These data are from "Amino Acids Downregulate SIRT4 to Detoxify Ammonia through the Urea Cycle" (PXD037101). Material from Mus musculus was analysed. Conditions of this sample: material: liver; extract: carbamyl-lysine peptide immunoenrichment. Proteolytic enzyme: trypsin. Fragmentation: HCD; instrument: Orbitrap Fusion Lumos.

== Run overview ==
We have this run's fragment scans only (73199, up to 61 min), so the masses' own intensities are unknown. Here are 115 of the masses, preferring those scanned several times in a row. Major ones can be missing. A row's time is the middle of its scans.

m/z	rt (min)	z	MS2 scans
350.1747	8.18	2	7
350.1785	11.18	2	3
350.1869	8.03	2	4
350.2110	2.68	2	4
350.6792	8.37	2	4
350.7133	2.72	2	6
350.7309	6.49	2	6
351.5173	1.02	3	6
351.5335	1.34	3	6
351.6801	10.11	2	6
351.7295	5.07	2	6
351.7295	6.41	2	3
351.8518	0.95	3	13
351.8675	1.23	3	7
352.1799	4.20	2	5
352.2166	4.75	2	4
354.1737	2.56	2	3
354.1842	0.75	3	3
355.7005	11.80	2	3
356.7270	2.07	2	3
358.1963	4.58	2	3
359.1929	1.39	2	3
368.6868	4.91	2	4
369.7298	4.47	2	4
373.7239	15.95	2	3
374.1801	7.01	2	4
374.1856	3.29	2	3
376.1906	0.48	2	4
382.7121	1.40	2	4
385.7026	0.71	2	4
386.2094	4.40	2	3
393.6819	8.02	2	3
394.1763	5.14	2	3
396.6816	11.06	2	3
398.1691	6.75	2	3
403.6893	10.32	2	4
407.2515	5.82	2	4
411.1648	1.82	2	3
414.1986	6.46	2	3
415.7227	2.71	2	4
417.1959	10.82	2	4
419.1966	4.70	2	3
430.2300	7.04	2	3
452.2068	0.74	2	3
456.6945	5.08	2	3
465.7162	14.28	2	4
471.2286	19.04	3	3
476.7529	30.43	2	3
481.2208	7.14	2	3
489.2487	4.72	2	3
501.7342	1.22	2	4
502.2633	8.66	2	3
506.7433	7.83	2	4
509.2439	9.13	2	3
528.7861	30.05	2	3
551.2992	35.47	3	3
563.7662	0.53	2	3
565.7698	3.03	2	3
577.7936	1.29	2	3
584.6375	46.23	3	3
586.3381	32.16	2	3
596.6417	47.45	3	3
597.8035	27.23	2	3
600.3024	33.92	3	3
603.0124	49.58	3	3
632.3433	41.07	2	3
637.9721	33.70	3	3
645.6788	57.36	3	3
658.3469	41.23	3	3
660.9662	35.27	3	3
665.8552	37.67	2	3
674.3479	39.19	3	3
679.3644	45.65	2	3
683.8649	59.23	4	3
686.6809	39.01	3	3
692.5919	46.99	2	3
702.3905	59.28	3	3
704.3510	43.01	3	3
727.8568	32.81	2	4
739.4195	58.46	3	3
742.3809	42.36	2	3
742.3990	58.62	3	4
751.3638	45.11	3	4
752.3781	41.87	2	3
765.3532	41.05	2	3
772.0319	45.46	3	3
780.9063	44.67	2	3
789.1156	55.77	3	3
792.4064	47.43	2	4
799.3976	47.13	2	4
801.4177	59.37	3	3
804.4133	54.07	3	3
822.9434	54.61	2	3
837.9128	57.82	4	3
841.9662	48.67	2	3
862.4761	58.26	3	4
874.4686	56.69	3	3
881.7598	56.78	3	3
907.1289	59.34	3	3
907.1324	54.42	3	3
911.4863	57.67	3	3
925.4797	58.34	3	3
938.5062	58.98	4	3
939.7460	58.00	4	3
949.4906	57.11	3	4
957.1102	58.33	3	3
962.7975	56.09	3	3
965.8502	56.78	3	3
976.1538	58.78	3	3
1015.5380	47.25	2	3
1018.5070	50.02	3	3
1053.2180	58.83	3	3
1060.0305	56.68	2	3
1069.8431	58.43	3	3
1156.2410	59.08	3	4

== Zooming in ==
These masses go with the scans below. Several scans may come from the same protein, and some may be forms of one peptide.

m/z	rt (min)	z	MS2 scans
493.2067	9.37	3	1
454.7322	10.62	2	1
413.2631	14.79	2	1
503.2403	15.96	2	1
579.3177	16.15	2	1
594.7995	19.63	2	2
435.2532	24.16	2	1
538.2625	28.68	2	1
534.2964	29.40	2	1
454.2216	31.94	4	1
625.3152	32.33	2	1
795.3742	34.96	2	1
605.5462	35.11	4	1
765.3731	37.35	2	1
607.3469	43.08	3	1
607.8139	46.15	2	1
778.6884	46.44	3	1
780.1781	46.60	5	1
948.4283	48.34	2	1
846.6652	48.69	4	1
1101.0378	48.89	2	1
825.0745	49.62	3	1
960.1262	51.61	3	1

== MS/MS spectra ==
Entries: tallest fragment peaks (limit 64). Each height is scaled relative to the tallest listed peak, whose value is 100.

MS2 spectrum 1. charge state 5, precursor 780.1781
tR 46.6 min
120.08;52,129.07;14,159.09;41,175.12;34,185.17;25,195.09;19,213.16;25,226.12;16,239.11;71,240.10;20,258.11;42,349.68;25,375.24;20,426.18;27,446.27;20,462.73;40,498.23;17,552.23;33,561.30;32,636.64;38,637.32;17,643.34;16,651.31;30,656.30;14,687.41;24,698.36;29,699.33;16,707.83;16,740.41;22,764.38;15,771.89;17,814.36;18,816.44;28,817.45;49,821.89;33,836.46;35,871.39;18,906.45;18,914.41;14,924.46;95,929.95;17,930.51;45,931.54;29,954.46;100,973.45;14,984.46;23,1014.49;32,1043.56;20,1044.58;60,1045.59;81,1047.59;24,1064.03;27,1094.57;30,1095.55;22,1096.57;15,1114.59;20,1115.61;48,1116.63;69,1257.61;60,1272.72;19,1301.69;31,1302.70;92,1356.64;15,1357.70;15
Hits:
* THSDSKPYGPTSVGLDFSLPGMEHVYGIPEHADSLR: strong
Peak annotations:
- 954.46: y17^2
- 924.46: y8
- 239.11: b2
- 1257.61: y11
- 120.08: imm F
- 462.73: y8^2
- 636.64: y17^3
- 175.12: y1
- 552.23: int. PGMEH
- 821.89: b16^2
- 561.30: y5
- 1094.57: y10
- 698.36: y6
- 349.68: y6^2
- 375.24: y3
- 906.45: y8-H2O
- 699.33: b14-NH3^2
- 707.83: b14^2
- 764.38: b15^2
- 973.45: b9
- 656.30: b6

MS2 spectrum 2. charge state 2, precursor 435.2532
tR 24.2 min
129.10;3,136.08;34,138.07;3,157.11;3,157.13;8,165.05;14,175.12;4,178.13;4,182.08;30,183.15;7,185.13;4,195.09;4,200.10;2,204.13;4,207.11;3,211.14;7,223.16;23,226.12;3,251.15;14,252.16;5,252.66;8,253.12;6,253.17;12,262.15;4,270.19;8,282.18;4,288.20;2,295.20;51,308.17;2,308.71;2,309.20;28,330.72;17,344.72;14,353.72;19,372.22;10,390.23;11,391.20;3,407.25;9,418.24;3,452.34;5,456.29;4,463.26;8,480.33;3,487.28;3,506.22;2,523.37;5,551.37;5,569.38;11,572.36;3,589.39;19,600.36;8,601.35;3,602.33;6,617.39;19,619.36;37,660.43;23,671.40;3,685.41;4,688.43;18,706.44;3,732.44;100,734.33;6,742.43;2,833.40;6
Hits:
* HLRPLAY: very strong
Peak annotations:
- 732.44: y6
- 619.36: y5
- 136.08: imm Y
- 182.08: y1
- 309.20: b5^2
- 223.16: a2
- 660.43: a6
- 589.39: a5
- 617.39: b5
- 688.43: b6
- 344.72: b6^2
- 251.15: b2
- 390.23: b3-NH3
- 407.25: b3
- 270.19: int. LR
- 600.36: b5-NH3
- 252.66: b4^2
- 463.26: y4
- 157.13: int. LA-CO
- 211.14: int. PL
- 183.15: int. PL-CO
- 602.33: y5-NH3
- 253.12: y2
- 282.18: int. PLA
- 185.13: int. LA
- 671.40: b6-NH3
- 487.28: b4-NH3
- 480.33: int. LRPL

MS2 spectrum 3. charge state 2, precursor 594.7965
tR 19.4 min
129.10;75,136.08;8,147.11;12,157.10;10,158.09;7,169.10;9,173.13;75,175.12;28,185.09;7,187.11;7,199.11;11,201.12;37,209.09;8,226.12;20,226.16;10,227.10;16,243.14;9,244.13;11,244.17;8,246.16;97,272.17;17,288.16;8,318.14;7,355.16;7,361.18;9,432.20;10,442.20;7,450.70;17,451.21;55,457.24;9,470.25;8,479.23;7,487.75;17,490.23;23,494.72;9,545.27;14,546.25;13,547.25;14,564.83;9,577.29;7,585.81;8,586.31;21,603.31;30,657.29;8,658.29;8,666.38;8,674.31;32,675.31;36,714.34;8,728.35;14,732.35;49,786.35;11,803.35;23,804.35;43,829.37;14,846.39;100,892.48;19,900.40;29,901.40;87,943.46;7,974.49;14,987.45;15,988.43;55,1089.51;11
Hits:
* VDKNEIEDAR: very strong
Peak annotations:
- 846.39: y7
- 246.16: y2
- 732.35: y6
- 603.31: y5
- 175.12: y1
- 490.23: y4
- 487.75: y8^2
- 829.37: y7-NH3
- 545.27: y9^2
- 974.49: y8
- 1089.51: y9
- 457.24: b4
- 361.18: y3
- 714.34: y6-H2O
- 479.23: y8-NH3^2
- 158.09: y1-NH3
- 187.11: a2

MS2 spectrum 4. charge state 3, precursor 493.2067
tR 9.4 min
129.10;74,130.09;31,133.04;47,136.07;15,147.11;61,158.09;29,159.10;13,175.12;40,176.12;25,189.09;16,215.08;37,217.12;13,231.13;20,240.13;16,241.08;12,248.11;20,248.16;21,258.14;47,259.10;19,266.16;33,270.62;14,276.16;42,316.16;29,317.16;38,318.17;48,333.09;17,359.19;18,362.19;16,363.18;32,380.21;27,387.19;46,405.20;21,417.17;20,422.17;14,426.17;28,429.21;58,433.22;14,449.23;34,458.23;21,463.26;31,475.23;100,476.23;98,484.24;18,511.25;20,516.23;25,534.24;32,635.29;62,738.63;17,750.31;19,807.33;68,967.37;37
Hits:
* KHNMC[Carbamidomethyl]GDTEEEK: very strong
Peak annotations:
- 129.10: y1-H2O
- 807.33: y7
- 635.29: y5
- 147.11: y1
- 133.04: imm C(cam)
- 258.14: y2-H2O
- 387.19: y3-H2O
- 276.16: y2
- 967.37: y8
- 266.16: b2
- 534.24: y4
- 363.18: b3-NH3
- 130.09: y1-NH3
- 380.21: b3
- 516.23: y4-H2O
- 405.20: y3
- 511.25: b4
- 750.31: y6
- 362.19: b3-H2O
- 422.17: b7^2

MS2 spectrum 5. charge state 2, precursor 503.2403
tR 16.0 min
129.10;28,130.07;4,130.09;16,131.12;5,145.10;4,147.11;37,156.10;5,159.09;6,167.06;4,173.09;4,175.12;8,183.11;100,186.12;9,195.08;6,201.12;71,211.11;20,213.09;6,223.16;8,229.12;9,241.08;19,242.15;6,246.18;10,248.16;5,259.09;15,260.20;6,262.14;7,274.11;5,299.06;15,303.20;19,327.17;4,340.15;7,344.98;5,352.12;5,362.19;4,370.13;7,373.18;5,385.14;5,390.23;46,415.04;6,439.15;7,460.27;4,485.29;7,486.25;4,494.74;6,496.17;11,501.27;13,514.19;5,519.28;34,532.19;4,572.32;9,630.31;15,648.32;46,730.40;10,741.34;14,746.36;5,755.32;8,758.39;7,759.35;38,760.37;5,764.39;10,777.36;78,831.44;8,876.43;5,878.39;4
Hits:
* EVEEESGVK: very strong
Peak annotations:
- 777.36: y7
- 201.12: a2
- 648.32: y6
- 390.23: y4
- 759.35: y7-H2O
- 147.11: y1
- 519.28: y5
- 129.10: y1-H2O
- 211.11: b2-H2O
- 303.20: y3
- 241.08: int. EE-H2O
- 130.09: y1-NH3
- 259.09: int. EE
- 630.31: y6-H2O
- 501.27: y5-H2O
- 246.18: y2
- 229.12: b2
- 340.15: b3-H2O
- 876.43: y8
- 274.11: int. ESG
- 373.18: int. ESGV

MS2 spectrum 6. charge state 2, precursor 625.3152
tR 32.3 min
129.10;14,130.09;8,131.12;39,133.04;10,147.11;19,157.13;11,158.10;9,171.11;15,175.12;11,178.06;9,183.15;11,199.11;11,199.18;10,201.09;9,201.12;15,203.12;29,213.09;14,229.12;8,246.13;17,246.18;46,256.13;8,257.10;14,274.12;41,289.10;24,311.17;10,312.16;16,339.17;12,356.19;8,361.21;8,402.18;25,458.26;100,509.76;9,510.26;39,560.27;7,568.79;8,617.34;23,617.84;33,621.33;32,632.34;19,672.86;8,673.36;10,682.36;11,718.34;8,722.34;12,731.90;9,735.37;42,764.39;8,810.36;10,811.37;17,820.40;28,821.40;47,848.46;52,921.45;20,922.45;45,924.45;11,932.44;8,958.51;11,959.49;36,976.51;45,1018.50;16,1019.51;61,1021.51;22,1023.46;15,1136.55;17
Hits:
* LC[Carbamidomethyl]QLNYPDVK: very strong
Peak annotations:
- 458.26: y4
- 848.46: y7
- 246.18: y2
- 976.51: y8
- 735.37: y6
- 274.12: b2
- 959.49: y8-NH3
- 621.33: y5
- 402.18: b3
- 147.11: y1
- 246.13: a2
- 1136.55: y9
- 312.16: int. PDV
- 129.10: y1-H2O
- 958.51: y8-H2O
- 133.04: imm C(cam)
- 718.34: y6-NH3
- 361.21: y3
- 130.09: y1-NH3
- 356.19: int. QLN
- 560.27: y9-NH3^2
Likely co-fragmented peptide: MVPTGMGASLER/2 at m/z 624.81, with y1 175.12, y6 632.34, y8 820.40, y9 921.45, y10 1018.50

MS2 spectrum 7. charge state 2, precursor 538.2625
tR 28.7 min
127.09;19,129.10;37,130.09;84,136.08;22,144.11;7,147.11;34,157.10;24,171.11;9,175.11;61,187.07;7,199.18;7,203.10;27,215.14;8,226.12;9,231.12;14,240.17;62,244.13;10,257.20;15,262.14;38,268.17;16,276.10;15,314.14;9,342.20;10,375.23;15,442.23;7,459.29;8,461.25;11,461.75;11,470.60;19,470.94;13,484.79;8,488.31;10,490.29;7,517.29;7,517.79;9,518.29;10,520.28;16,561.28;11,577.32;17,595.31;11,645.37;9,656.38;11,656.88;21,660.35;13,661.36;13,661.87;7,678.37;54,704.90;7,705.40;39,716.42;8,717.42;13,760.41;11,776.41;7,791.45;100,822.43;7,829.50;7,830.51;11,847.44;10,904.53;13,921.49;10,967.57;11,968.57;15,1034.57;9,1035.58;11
Hits:
* NNSDWLQAK: strong
Peak annotations:
- 130.09: y1-NH3
- 129.10: y1-H2O
- 147.11: y1
- 760.41: y6
- 847.44: y7
- 645.37: y5
- 459.29: y4

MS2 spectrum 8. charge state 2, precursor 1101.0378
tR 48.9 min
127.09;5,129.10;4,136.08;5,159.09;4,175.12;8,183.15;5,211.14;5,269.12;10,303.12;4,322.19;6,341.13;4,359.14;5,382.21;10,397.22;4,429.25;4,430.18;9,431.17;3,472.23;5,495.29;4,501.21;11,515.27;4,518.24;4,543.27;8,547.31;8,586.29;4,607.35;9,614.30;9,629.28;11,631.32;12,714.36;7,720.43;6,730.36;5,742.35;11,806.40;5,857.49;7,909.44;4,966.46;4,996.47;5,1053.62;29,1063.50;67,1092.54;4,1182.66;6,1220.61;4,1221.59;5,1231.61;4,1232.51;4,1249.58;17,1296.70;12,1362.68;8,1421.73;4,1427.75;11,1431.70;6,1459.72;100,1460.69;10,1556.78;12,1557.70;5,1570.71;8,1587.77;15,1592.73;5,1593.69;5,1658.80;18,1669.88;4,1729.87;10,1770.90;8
Hits:
* LPTC[Carbamidomethyl]AAQPLWPC[Carbamidomethyl]GGQIEFR: very strong
Peak annotations:
- 1459.72: y12
- 1063.50: y9
- 1658.80: y14
- 1249.58: y10
- 1587.77: y13
- 501.21: int. PTC[Carbamidomethyl]AA
- 742.35: b7
- 1729.87: y15
- 614.30: b6
- 175.12: y1
- 1362.68: y11
- 543.27: b5
- 714.36: a7
- 322.19: y2
- 211.14: b2
- 806.40: y7
- 730.36: y12^2
- 472.23: b4
- 183.15: a2
- 966.46: y8
- 515.27: a5
- 397.22: int. PLW
- 159.09: imm W
- 431.17: int. C[Carbamidomethyl]AAQ

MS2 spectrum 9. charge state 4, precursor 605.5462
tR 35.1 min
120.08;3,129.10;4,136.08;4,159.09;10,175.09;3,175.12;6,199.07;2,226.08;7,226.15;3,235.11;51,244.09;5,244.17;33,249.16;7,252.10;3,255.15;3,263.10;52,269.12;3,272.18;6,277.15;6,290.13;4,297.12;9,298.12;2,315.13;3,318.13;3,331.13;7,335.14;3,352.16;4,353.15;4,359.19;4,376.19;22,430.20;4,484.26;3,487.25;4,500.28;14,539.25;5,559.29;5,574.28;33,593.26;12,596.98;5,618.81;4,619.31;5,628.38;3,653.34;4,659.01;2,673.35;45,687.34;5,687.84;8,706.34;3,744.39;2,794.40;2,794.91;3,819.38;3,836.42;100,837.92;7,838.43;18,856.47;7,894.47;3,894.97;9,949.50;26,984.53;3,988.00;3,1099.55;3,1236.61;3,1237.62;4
Hits:
* ENAMWLSTIHHDQPMKPLDR: very strong
Peak annotations:
- 500.28: y4
- 159.09: imm W
- 297.12: b3-H2O
- 687.84: y11^2 iso1
- 226.08: b2-H2O
- 837.92: y14^2
- 856.47: y7
- 175.12: y1
- 687.34: y11^2
- 619.31: y10^2 iso1
- 244.09: b2
- 618.81: y10^2
- 1237.62: y10 iso1
- 628.38: y5
- 894.47: y15^2
- 984.53: y8
- 484.26: y8-NH3^2
- 315.13: b3
- 1099.55: y9
- 1236.61: y10
- 794.91: y13^2 iso1
- 794.40: y13^2
Likely co-fragmented peptide: DFIYVSQDPK/2 at m/z 606.30, with y2 244.17, b2 263.10, y3 359.19, b3 376.19, y4 487.25, b4 539.25, y5 574.28, y6 673.35, y7 836.42, y8 949.50

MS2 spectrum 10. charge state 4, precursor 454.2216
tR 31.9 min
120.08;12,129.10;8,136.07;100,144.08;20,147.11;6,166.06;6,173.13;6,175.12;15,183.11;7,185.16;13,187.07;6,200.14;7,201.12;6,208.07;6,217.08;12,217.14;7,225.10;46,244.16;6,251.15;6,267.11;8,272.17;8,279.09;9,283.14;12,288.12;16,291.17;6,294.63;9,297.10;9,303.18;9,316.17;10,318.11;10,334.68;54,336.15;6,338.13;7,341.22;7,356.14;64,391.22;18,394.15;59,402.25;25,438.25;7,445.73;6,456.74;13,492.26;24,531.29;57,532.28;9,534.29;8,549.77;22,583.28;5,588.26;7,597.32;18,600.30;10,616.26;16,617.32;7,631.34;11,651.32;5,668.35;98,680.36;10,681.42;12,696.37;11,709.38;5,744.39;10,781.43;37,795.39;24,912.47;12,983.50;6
Hits:
* SHMPYTNAMIHEVQR: strong
Peak annotations:
- 136.07: imm Y
- 668.35: y5
- 356.14: b3
- 531.29: y4
- 334.68: y5^2
- 225.10: b2
- 781.43: y6
- 402.25: y3
- 492.26: y8^2
- 391.22: y6^2
- 616.26: b5
- 175.12: y1
- 456.74: y7^2
- 912.47: y7
- 303.18: y2
- 267.11: int. HE
- 338.13: b3-H2O
- 588.26: a5
- 983.50: y8
- 251.15: int. IH
- 651.32: y5-NH3

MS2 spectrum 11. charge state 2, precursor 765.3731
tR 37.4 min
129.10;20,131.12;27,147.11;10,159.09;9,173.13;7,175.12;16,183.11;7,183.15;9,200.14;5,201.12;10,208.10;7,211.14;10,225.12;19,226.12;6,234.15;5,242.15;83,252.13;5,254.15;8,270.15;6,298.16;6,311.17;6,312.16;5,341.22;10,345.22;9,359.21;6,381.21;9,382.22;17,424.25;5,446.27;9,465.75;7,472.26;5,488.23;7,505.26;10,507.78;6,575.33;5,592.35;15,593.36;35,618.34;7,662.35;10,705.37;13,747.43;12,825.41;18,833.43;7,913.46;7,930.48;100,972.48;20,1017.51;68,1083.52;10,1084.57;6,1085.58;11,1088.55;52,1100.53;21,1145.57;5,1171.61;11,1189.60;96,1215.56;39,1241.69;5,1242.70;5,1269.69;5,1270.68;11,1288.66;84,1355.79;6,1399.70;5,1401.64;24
Hits:
* KWDQFYSETLGR: very strong
Peak annotations:
- 1215.56: y10
- 1401.64: y11
- 1100.53: y9
- 972.48: y8
- 825.41: y7
- 175.12: y1
- 662.35: y6
- 159.09: imm W
- 345.22: y3
- 298.16: b2-NH3

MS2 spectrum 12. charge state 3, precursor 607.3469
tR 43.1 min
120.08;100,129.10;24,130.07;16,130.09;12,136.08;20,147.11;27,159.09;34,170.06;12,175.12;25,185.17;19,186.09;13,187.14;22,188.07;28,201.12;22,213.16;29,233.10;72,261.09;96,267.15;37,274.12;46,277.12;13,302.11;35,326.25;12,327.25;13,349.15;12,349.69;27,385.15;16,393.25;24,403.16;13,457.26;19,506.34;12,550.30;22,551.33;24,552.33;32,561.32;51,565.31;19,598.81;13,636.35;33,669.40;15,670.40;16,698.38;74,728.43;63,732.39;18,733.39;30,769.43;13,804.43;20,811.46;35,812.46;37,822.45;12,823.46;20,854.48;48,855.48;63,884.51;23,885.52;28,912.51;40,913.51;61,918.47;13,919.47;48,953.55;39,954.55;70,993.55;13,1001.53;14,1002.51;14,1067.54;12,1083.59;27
Hits: unknown

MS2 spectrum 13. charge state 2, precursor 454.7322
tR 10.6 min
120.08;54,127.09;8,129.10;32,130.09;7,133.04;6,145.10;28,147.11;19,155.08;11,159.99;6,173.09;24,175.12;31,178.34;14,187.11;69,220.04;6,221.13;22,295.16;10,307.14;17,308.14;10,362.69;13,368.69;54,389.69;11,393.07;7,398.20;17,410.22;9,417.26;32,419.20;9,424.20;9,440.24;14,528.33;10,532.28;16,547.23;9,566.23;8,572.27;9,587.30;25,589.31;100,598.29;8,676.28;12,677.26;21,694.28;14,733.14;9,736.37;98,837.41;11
Hits:
* ATFGDNKR: very strong
Peak annotations:
- 589.31: y5
- 736.37: y6
- 120.08: imm F
- 368.69: y6^2
- 417.26: y3
- 175.12: y1
- 145.10: a2
- 173.09: b2
- 532.28: y4
- 155.08: b2-H2O
- 837.41: y7
- 295.16: y5^2
- 410.22: y7-H2O^2
- 572.27: y5-NH3

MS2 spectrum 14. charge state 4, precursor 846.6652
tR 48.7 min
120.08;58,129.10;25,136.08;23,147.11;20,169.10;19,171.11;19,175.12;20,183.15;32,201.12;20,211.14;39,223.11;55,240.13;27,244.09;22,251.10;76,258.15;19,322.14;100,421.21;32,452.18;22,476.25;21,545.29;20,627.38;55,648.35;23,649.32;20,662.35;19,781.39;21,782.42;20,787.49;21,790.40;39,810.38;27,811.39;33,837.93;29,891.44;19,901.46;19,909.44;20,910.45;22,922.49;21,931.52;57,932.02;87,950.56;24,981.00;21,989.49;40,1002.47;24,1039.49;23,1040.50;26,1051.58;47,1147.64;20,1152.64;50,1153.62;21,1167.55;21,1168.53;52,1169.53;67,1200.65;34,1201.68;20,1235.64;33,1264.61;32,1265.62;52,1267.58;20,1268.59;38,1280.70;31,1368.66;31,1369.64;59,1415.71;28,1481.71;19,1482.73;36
Hits:
* VLDAC[Carbamidomethyl]ALGSDVASFPAGVHTPIGEQGMNLSGGQK: weak
Peak annotations:
- 120.08: imm F
- 989.49: y20^2
- 1368.66: y28-H2O^2
- 1415.71: y14
- 129.10: y1-H2O
- 1002.47: b10
- 476.25: y5
- 981.00: y20-NH3^2
- 147.11: y1
- 258.15: y2-NH3
- 891.44: y9

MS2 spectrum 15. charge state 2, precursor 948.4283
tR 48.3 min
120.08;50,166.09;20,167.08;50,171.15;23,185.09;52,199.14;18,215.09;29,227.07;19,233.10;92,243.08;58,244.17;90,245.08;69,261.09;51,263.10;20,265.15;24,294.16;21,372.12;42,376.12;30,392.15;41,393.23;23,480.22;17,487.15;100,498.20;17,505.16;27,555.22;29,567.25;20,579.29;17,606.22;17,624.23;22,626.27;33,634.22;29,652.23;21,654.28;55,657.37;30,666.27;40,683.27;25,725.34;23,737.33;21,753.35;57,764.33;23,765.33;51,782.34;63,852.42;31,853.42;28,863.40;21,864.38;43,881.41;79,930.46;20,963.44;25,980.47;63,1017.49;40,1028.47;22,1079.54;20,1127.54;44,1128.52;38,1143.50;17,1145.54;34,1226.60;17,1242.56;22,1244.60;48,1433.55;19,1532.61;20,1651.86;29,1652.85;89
Hits:
* EMEDFVQSSGEHGVVVF: very strong
Peak annotations:
- 487.15: b4-H2O
- 233.10: a2
- 243.08: b2-H2O
- 261.09: b2
- 120.08: imm F
- 1244.60: y12
- 1127.54: y11-H2O
- 372.12: b3-H2O
- 1017.49: y10
- 1128.52: y11-NH3
- 1145.54: y11
- 657.37: y6
- 634.22: b5-H2O
- 505.16: b4
- 265.15: y2
- 624.23: a5
- 652.23: b5
- 166.09: y1
- 930.46: y9
- 1532.61: b14
- 1433.55: b13
- 1226.60: y12-H2O

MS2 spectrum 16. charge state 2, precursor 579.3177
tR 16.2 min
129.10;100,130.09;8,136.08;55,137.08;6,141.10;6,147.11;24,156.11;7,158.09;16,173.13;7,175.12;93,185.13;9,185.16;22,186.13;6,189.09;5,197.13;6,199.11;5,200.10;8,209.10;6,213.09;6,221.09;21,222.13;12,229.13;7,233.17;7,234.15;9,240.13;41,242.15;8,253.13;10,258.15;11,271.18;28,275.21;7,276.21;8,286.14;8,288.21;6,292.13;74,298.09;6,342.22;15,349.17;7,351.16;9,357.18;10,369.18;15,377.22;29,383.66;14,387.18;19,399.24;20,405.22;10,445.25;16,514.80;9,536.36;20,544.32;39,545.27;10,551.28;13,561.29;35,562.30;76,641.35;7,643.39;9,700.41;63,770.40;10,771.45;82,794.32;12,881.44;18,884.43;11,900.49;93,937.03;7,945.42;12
Hits:
* EKEAGVVAQAR: very strong
Peak annotations:
- 175.12: y1
- 900.49: y9
- 771.45: y8
- 700.41: y7
- 240.13: b2-H2O
- 544.32: y5
- 387.18: b3
- 445.25: y4
- 158.09: y1-NH3
- 369.18: b3-H2O
- 258.15: b2
- 357.18: y3-NH3
- 643.39: y6
- 514.80: y10^2
- 229.13: y2-NH3

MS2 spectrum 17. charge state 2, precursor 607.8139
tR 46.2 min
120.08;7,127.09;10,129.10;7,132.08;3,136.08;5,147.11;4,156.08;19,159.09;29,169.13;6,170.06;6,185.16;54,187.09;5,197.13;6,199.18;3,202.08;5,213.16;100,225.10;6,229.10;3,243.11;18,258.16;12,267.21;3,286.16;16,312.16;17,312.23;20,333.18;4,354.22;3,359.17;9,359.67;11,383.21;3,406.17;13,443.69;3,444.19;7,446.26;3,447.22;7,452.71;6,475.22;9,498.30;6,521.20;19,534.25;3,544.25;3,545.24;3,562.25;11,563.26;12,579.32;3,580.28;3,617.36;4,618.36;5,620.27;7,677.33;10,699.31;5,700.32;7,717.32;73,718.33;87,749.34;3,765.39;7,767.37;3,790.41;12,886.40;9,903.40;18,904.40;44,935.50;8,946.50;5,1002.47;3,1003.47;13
Hits:
* VLVWPVDYSH: very strong
Peak annotations:
- 213.16: b2
- 717.32: y6
- 185.16: a2
- 159.09: imm W
- 312.23: b3
- 156.08: y1
- 521.20: y4
- 243.11: y2
- 903.40: y7
- 312.16: int. PVD
- 286.16: int. VW
- 406.17: y3
- 258.16: int. VW-CO
- 562.25: int. PVDYS
- 359.17: y6^2
- 475.22: int. PVDY
- 620.27: y5
- 169.13: int. PV-CO
- 498.30: b4
- 225.10: y2-H2O
- 197.13: int. PV
- 136.08: imm Y
- 699.31: y6-H2O
- 1002.47: y8

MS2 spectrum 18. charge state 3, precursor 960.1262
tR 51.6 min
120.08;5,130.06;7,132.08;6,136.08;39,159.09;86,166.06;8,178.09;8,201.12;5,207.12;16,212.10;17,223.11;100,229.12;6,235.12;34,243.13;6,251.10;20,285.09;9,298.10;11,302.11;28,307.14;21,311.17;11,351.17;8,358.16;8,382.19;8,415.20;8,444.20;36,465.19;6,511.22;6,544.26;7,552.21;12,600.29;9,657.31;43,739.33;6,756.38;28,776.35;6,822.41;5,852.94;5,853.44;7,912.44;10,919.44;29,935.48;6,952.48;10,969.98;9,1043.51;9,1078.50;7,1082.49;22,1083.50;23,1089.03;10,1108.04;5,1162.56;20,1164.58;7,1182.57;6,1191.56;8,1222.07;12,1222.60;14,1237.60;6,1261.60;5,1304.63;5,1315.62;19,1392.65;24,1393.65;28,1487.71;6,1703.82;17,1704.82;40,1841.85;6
Hits:
* SYWDLEFPHPTLPNVYYVGGVHC[Carbamidomethyl]K: strong
Peak annotations:
- 223.11: a2
- 159.09: imm W
- 657.31: y6
- 136.08: imm Y
- 444.20: y3
- 235.12: int. PH
- 919.44: y8
- 756.38: y7
- 1393.65: y12 iso1
- 302.11: int. WD
- 1392.65: y12
- 1083.50: y9 iso1
- 1082.49: y9
- 307.14: y2
- 251.10: b2
- 212.10: int. PN
- 1703.82: y15
- 207.12: int. PH-CO
- 552.21: b4
- 311.17: int. PNV
- 298.10: int. HC[Carbamidomethyl]
- 912.44: y16-NH3^2
- 600.29: y5
- 382.19: int. FPH
- 358.16: int. DLE
- 351.17: int. GGVH
- 243.13: int. LE
- 120.08: imm F

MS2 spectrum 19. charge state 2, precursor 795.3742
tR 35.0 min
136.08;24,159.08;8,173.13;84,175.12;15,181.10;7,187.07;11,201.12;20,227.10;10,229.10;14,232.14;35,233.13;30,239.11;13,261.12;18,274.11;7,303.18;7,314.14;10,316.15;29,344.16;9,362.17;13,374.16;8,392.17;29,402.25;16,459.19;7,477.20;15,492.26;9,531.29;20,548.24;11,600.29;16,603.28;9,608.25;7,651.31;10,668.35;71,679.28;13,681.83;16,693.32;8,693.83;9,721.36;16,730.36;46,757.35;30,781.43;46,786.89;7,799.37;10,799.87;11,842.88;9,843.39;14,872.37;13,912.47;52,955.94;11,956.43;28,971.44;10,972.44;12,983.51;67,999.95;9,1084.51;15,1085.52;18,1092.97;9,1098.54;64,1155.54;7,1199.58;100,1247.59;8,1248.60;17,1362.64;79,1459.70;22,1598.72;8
Relative to scan 10, this peptide measures about 224.12 Da lighter. Recurring here: that scan's y2, y3, y4, y5, y6, y7, y8 and y8^2.
Hits:
* MPYTNAMIHEVQR: strong
Peak annotations:
- 668.35: y5
- 983.51: y8
- 912.47: y7
- 781.43: y6
- 392.17: b3
- 136.08: imm Y
- 531.29: y4
- 721.36: y12-NH3^2
- 402.25: y3
- 175.12: y1
- 229.10: b2
- 362.17: int. PYT
- 492.26: y8^2
- 344.16: int. PYT-H2O
- 374.16: b3-H2O
- 303.18: y2

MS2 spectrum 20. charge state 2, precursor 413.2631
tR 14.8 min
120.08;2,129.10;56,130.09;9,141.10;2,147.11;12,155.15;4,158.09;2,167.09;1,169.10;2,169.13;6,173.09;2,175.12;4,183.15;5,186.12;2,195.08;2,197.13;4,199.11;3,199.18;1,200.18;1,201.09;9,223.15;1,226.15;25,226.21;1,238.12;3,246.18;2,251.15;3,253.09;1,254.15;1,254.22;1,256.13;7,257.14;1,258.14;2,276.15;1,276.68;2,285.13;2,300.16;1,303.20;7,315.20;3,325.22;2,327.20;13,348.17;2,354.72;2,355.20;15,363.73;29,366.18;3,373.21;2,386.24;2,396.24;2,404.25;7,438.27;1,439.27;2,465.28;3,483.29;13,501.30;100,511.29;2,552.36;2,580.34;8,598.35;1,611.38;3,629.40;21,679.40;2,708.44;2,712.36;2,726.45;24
Hits:
* VPKPTGVK: very strong
Peak annotations:
- 501.30: y5
- 129.10: y1-H2O
- 363.73: y7^2
- 226.15: int. PK
- 726.45: y7
- 629.40: y6
- 355.20: int. PTGV
- 327.20: int. KPT
- 483.29: y5-H2O
- 147.11: y1
- 130.09: y1-NH3
- 580.34: b6
- 303.20: y3
- 256.13: int. PTG
- 404.25: y4
- 169.13: a2
- 197.13: b2
- 199.11: int. PT
- 611.38: y6-H2O
- 251.15: y5^2
- 238.12: int. PTG-H2O
- 315.20: y6^2
- 246.18: y2
- 386.24: y4-H2O
- 325.22: b3
- 708.44: y7-H2O
- 258.14: int. TGV
- 354.72: y7-H2O^2

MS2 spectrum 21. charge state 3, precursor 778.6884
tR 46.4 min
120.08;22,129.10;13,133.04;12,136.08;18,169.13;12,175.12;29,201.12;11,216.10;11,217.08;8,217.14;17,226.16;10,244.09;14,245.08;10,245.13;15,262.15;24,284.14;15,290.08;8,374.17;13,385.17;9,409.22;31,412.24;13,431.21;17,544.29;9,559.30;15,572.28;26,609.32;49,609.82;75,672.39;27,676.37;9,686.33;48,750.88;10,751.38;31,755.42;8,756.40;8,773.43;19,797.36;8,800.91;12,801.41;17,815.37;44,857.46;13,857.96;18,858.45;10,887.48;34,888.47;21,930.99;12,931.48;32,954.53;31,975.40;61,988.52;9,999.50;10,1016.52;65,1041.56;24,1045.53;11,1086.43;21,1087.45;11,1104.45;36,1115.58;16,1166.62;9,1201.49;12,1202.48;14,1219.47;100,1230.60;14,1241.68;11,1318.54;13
Hits:
* KPWFLTNEVDEC[Carbamidomethyl]ENYFSR: very strong
Peak annotations:
- 1219.47: y9
- 1016.52: b8
- 975.40: y7
- 686.33: y5
- 815.37: y6
- 1104.45: y8
- 887.48: b7
- 409.22: y3
- 175.12: y1
- 672.39: b5
- 572.28: y4
- 262.15: y2
- 120.08: imm F
- 1086.43: y8-H2O
- 773.43: b6
- 136.08: imm Y
- 431.21: int. PWF
- 1115.58: b9
- 559.30: b4
- 284.14: int. PW
- 244.09: int. NE
- 412.24: b3
- 1318.54: y10
- 133.04: imm C(cam)
- 216.10: int. TN
- 245.08: int. DE
- 999.50: b8-NH3
- 226.16: b2
- 544.29: int. PWFL
- 988.52: a8
- 755.42: b6-H2O
- 756.40: b6-NH3
- 797.36: y6-H2O
- 290.08: int. EC[Carbamidomethyl]
- 217.08: int. DE-CO

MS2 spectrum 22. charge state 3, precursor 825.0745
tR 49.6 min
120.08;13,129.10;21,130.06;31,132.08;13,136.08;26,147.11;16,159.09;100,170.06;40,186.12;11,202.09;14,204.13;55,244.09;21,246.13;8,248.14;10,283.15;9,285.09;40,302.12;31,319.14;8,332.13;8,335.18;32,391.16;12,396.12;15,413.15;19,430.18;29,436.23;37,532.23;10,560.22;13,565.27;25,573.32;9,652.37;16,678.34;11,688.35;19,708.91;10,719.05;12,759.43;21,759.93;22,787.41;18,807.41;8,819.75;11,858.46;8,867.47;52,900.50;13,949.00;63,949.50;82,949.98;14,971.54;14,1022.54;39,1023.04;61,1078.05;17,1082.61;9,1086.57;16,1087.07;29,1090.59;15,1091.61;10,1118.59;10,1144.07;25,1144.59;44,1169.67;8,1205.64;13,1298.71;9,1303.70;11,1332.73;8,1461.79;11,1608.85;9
Hits:
* WDQFYSETLGRPTTLIETMGK: very strong
Peak annotations:
- 159.09: imm W
- 949.50: y17^2 iso1
- 949.00: y17^2
- 1023.04: y18^2 iso1
- 204.13: y2
- 867.47: y16^2
- 1022.54: y18^2
- 436.23: y4
- 335.18: y3
- 302.12: b2
- 1087.07: y19^2 iso1
- 430.18: b3
- 136.08: imm Y
- 565.27: y5
- 1144.07: y20^2
- 759.93: y14^2 iso1
- 759.43: y14^2
- 244.09: int. DQ
- 129.10: y1-H2O
- 413.15: b3-NH3
- 1078.05: y19-NH3^2
- 147.11: y1
- 1086.57: y19^2
- 652.37: y12^2
- 1090.59: y10
- 560.22: b4-NH3
- 120.08: imm F
- 391.16: int. DQF
- 186.12: y2-H2O
- 678.34: y6
- 1303.70: y12
- 708.91: y13^2
- 858.46: y16-H2O^2

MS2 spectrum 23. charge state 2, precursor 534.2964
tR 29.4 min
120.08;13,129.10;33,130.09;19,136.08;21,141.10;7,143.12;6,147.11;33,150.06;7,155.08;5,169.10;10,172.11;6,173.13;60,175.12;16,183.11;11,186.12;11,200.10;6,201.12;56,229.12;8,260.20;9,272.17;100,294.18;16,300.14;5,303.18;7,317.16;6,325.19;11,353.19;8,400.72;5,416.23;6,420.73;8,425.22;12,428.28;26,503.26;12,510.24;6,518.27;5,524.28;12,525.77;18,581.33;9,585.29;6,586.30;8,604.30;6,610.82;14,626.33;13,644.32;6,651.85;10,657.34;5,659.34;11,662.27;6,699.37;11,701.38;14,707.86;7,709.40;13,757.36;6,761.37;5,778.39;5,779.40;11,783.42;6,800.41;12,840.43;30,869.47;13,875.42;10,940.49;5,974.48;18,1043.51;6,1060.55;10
Hits:
* QAGLLTPDPR: weak
Peak annotations:
- 272.17: y2
- 525.77: precursor-NH3^2
- 175.12: y1
- 779.40: b8-NH3
- 353.19: b4-NH3
- 172.11: a2
- 585.29: y5
- 200.10: b2

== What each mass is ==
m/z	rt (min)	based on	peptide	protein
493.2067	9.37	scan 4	KHNMC[Carbamidomethyl]GDTEEEK	Gstm5
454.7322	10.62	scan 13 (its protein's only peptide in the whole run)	ATFGDNKR	Prepl (rests on one peptide)
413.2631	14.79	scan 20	VPKPTGVK	Cdc42bpb
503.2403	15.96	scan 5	EVEEESGVK	Nudt12
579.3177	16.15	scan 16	EKEAGVVAQAR	Nudt12
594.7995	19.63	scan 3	VDKNEIEDAR	Nudt12
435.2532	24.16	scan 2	HLRPLAY	Ugt2b36
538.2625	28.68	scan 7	NNSDWLQAK	Nudt12
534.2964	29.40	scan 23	QAGLLTPDPR (only a guess)	Mrps9, if the peptide is right
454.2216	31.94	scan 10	SHMPYTNAMIHEVQR	Cyp2c54
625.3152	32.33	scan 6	LC[Carbamidomethyl]QLNYPDVK	Nudt12
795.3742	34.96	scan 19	MPYTNAMIHEVQR	Cyp2c54
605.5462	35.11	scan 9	ENAMWLSTIHHDQPMKPLDR	Ugt2b36
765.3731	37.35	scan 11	KWDQFYSETLGR	Ugt2b36
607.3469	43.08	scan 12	no label	-
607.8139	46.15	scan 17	VLVWPVDYSH	Ugt2b36
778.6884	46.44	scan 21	KPWFLTNEVDEC[Carbamidomethyl]ENYFSR	Nudt12
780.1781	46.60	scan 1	THSDSKPYGPTSVGLDFSLPGMEHVYGIPEHADSLR	Ganab
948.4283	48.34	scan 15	EMEDFVQSSGEHGVVVF	Ugt2b36
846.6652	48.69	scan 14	VLDAC[Carbamidomethyl]ALGSDVASFPAGVHTPIGEQGMNLSGGQK (uncertain)	Abcc6, if the peptide is right
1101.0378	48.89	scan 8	LPTC[Carbamidomethyl]AAQPLWPC[Carbamidomethyl]GGQIEFR	Abcc6
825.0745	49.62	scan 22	WDQFYSETLGRPTTLIETMGK	Ugt2b36
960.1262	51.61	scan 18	SYWDLEFPHPTLPNVYYVGGVHC[Carbamidomethyl]K	Ugt2b36

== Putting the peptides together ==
- Scans 2, 9, 11, 15, 17, 18 and 22: 7 peptides of UDP-glucuronosyltransferase (Ugt2b36, Q3UEP4). These scans cover residues 26-35, 232-253, 261-284, 292-308, 441-460 and 476-482 of its 530 residues.
- Scans 3, 5, 6, 7, 16 and 21: 6 peptides of NAD-capped RNA hydrolase NUDT12 (Nudt12, Q9DCN1). These scans cover residues 106-123, 134-142, 176-185, 262-272, 370-378 and 411-420 of its 462 residues.
- Scans 10 and 19: 2 peptides of Cytochrome P450 2C54 (Cyp2c54, Q6XVG2). These scans cover residues 343-357 of its 490 residues.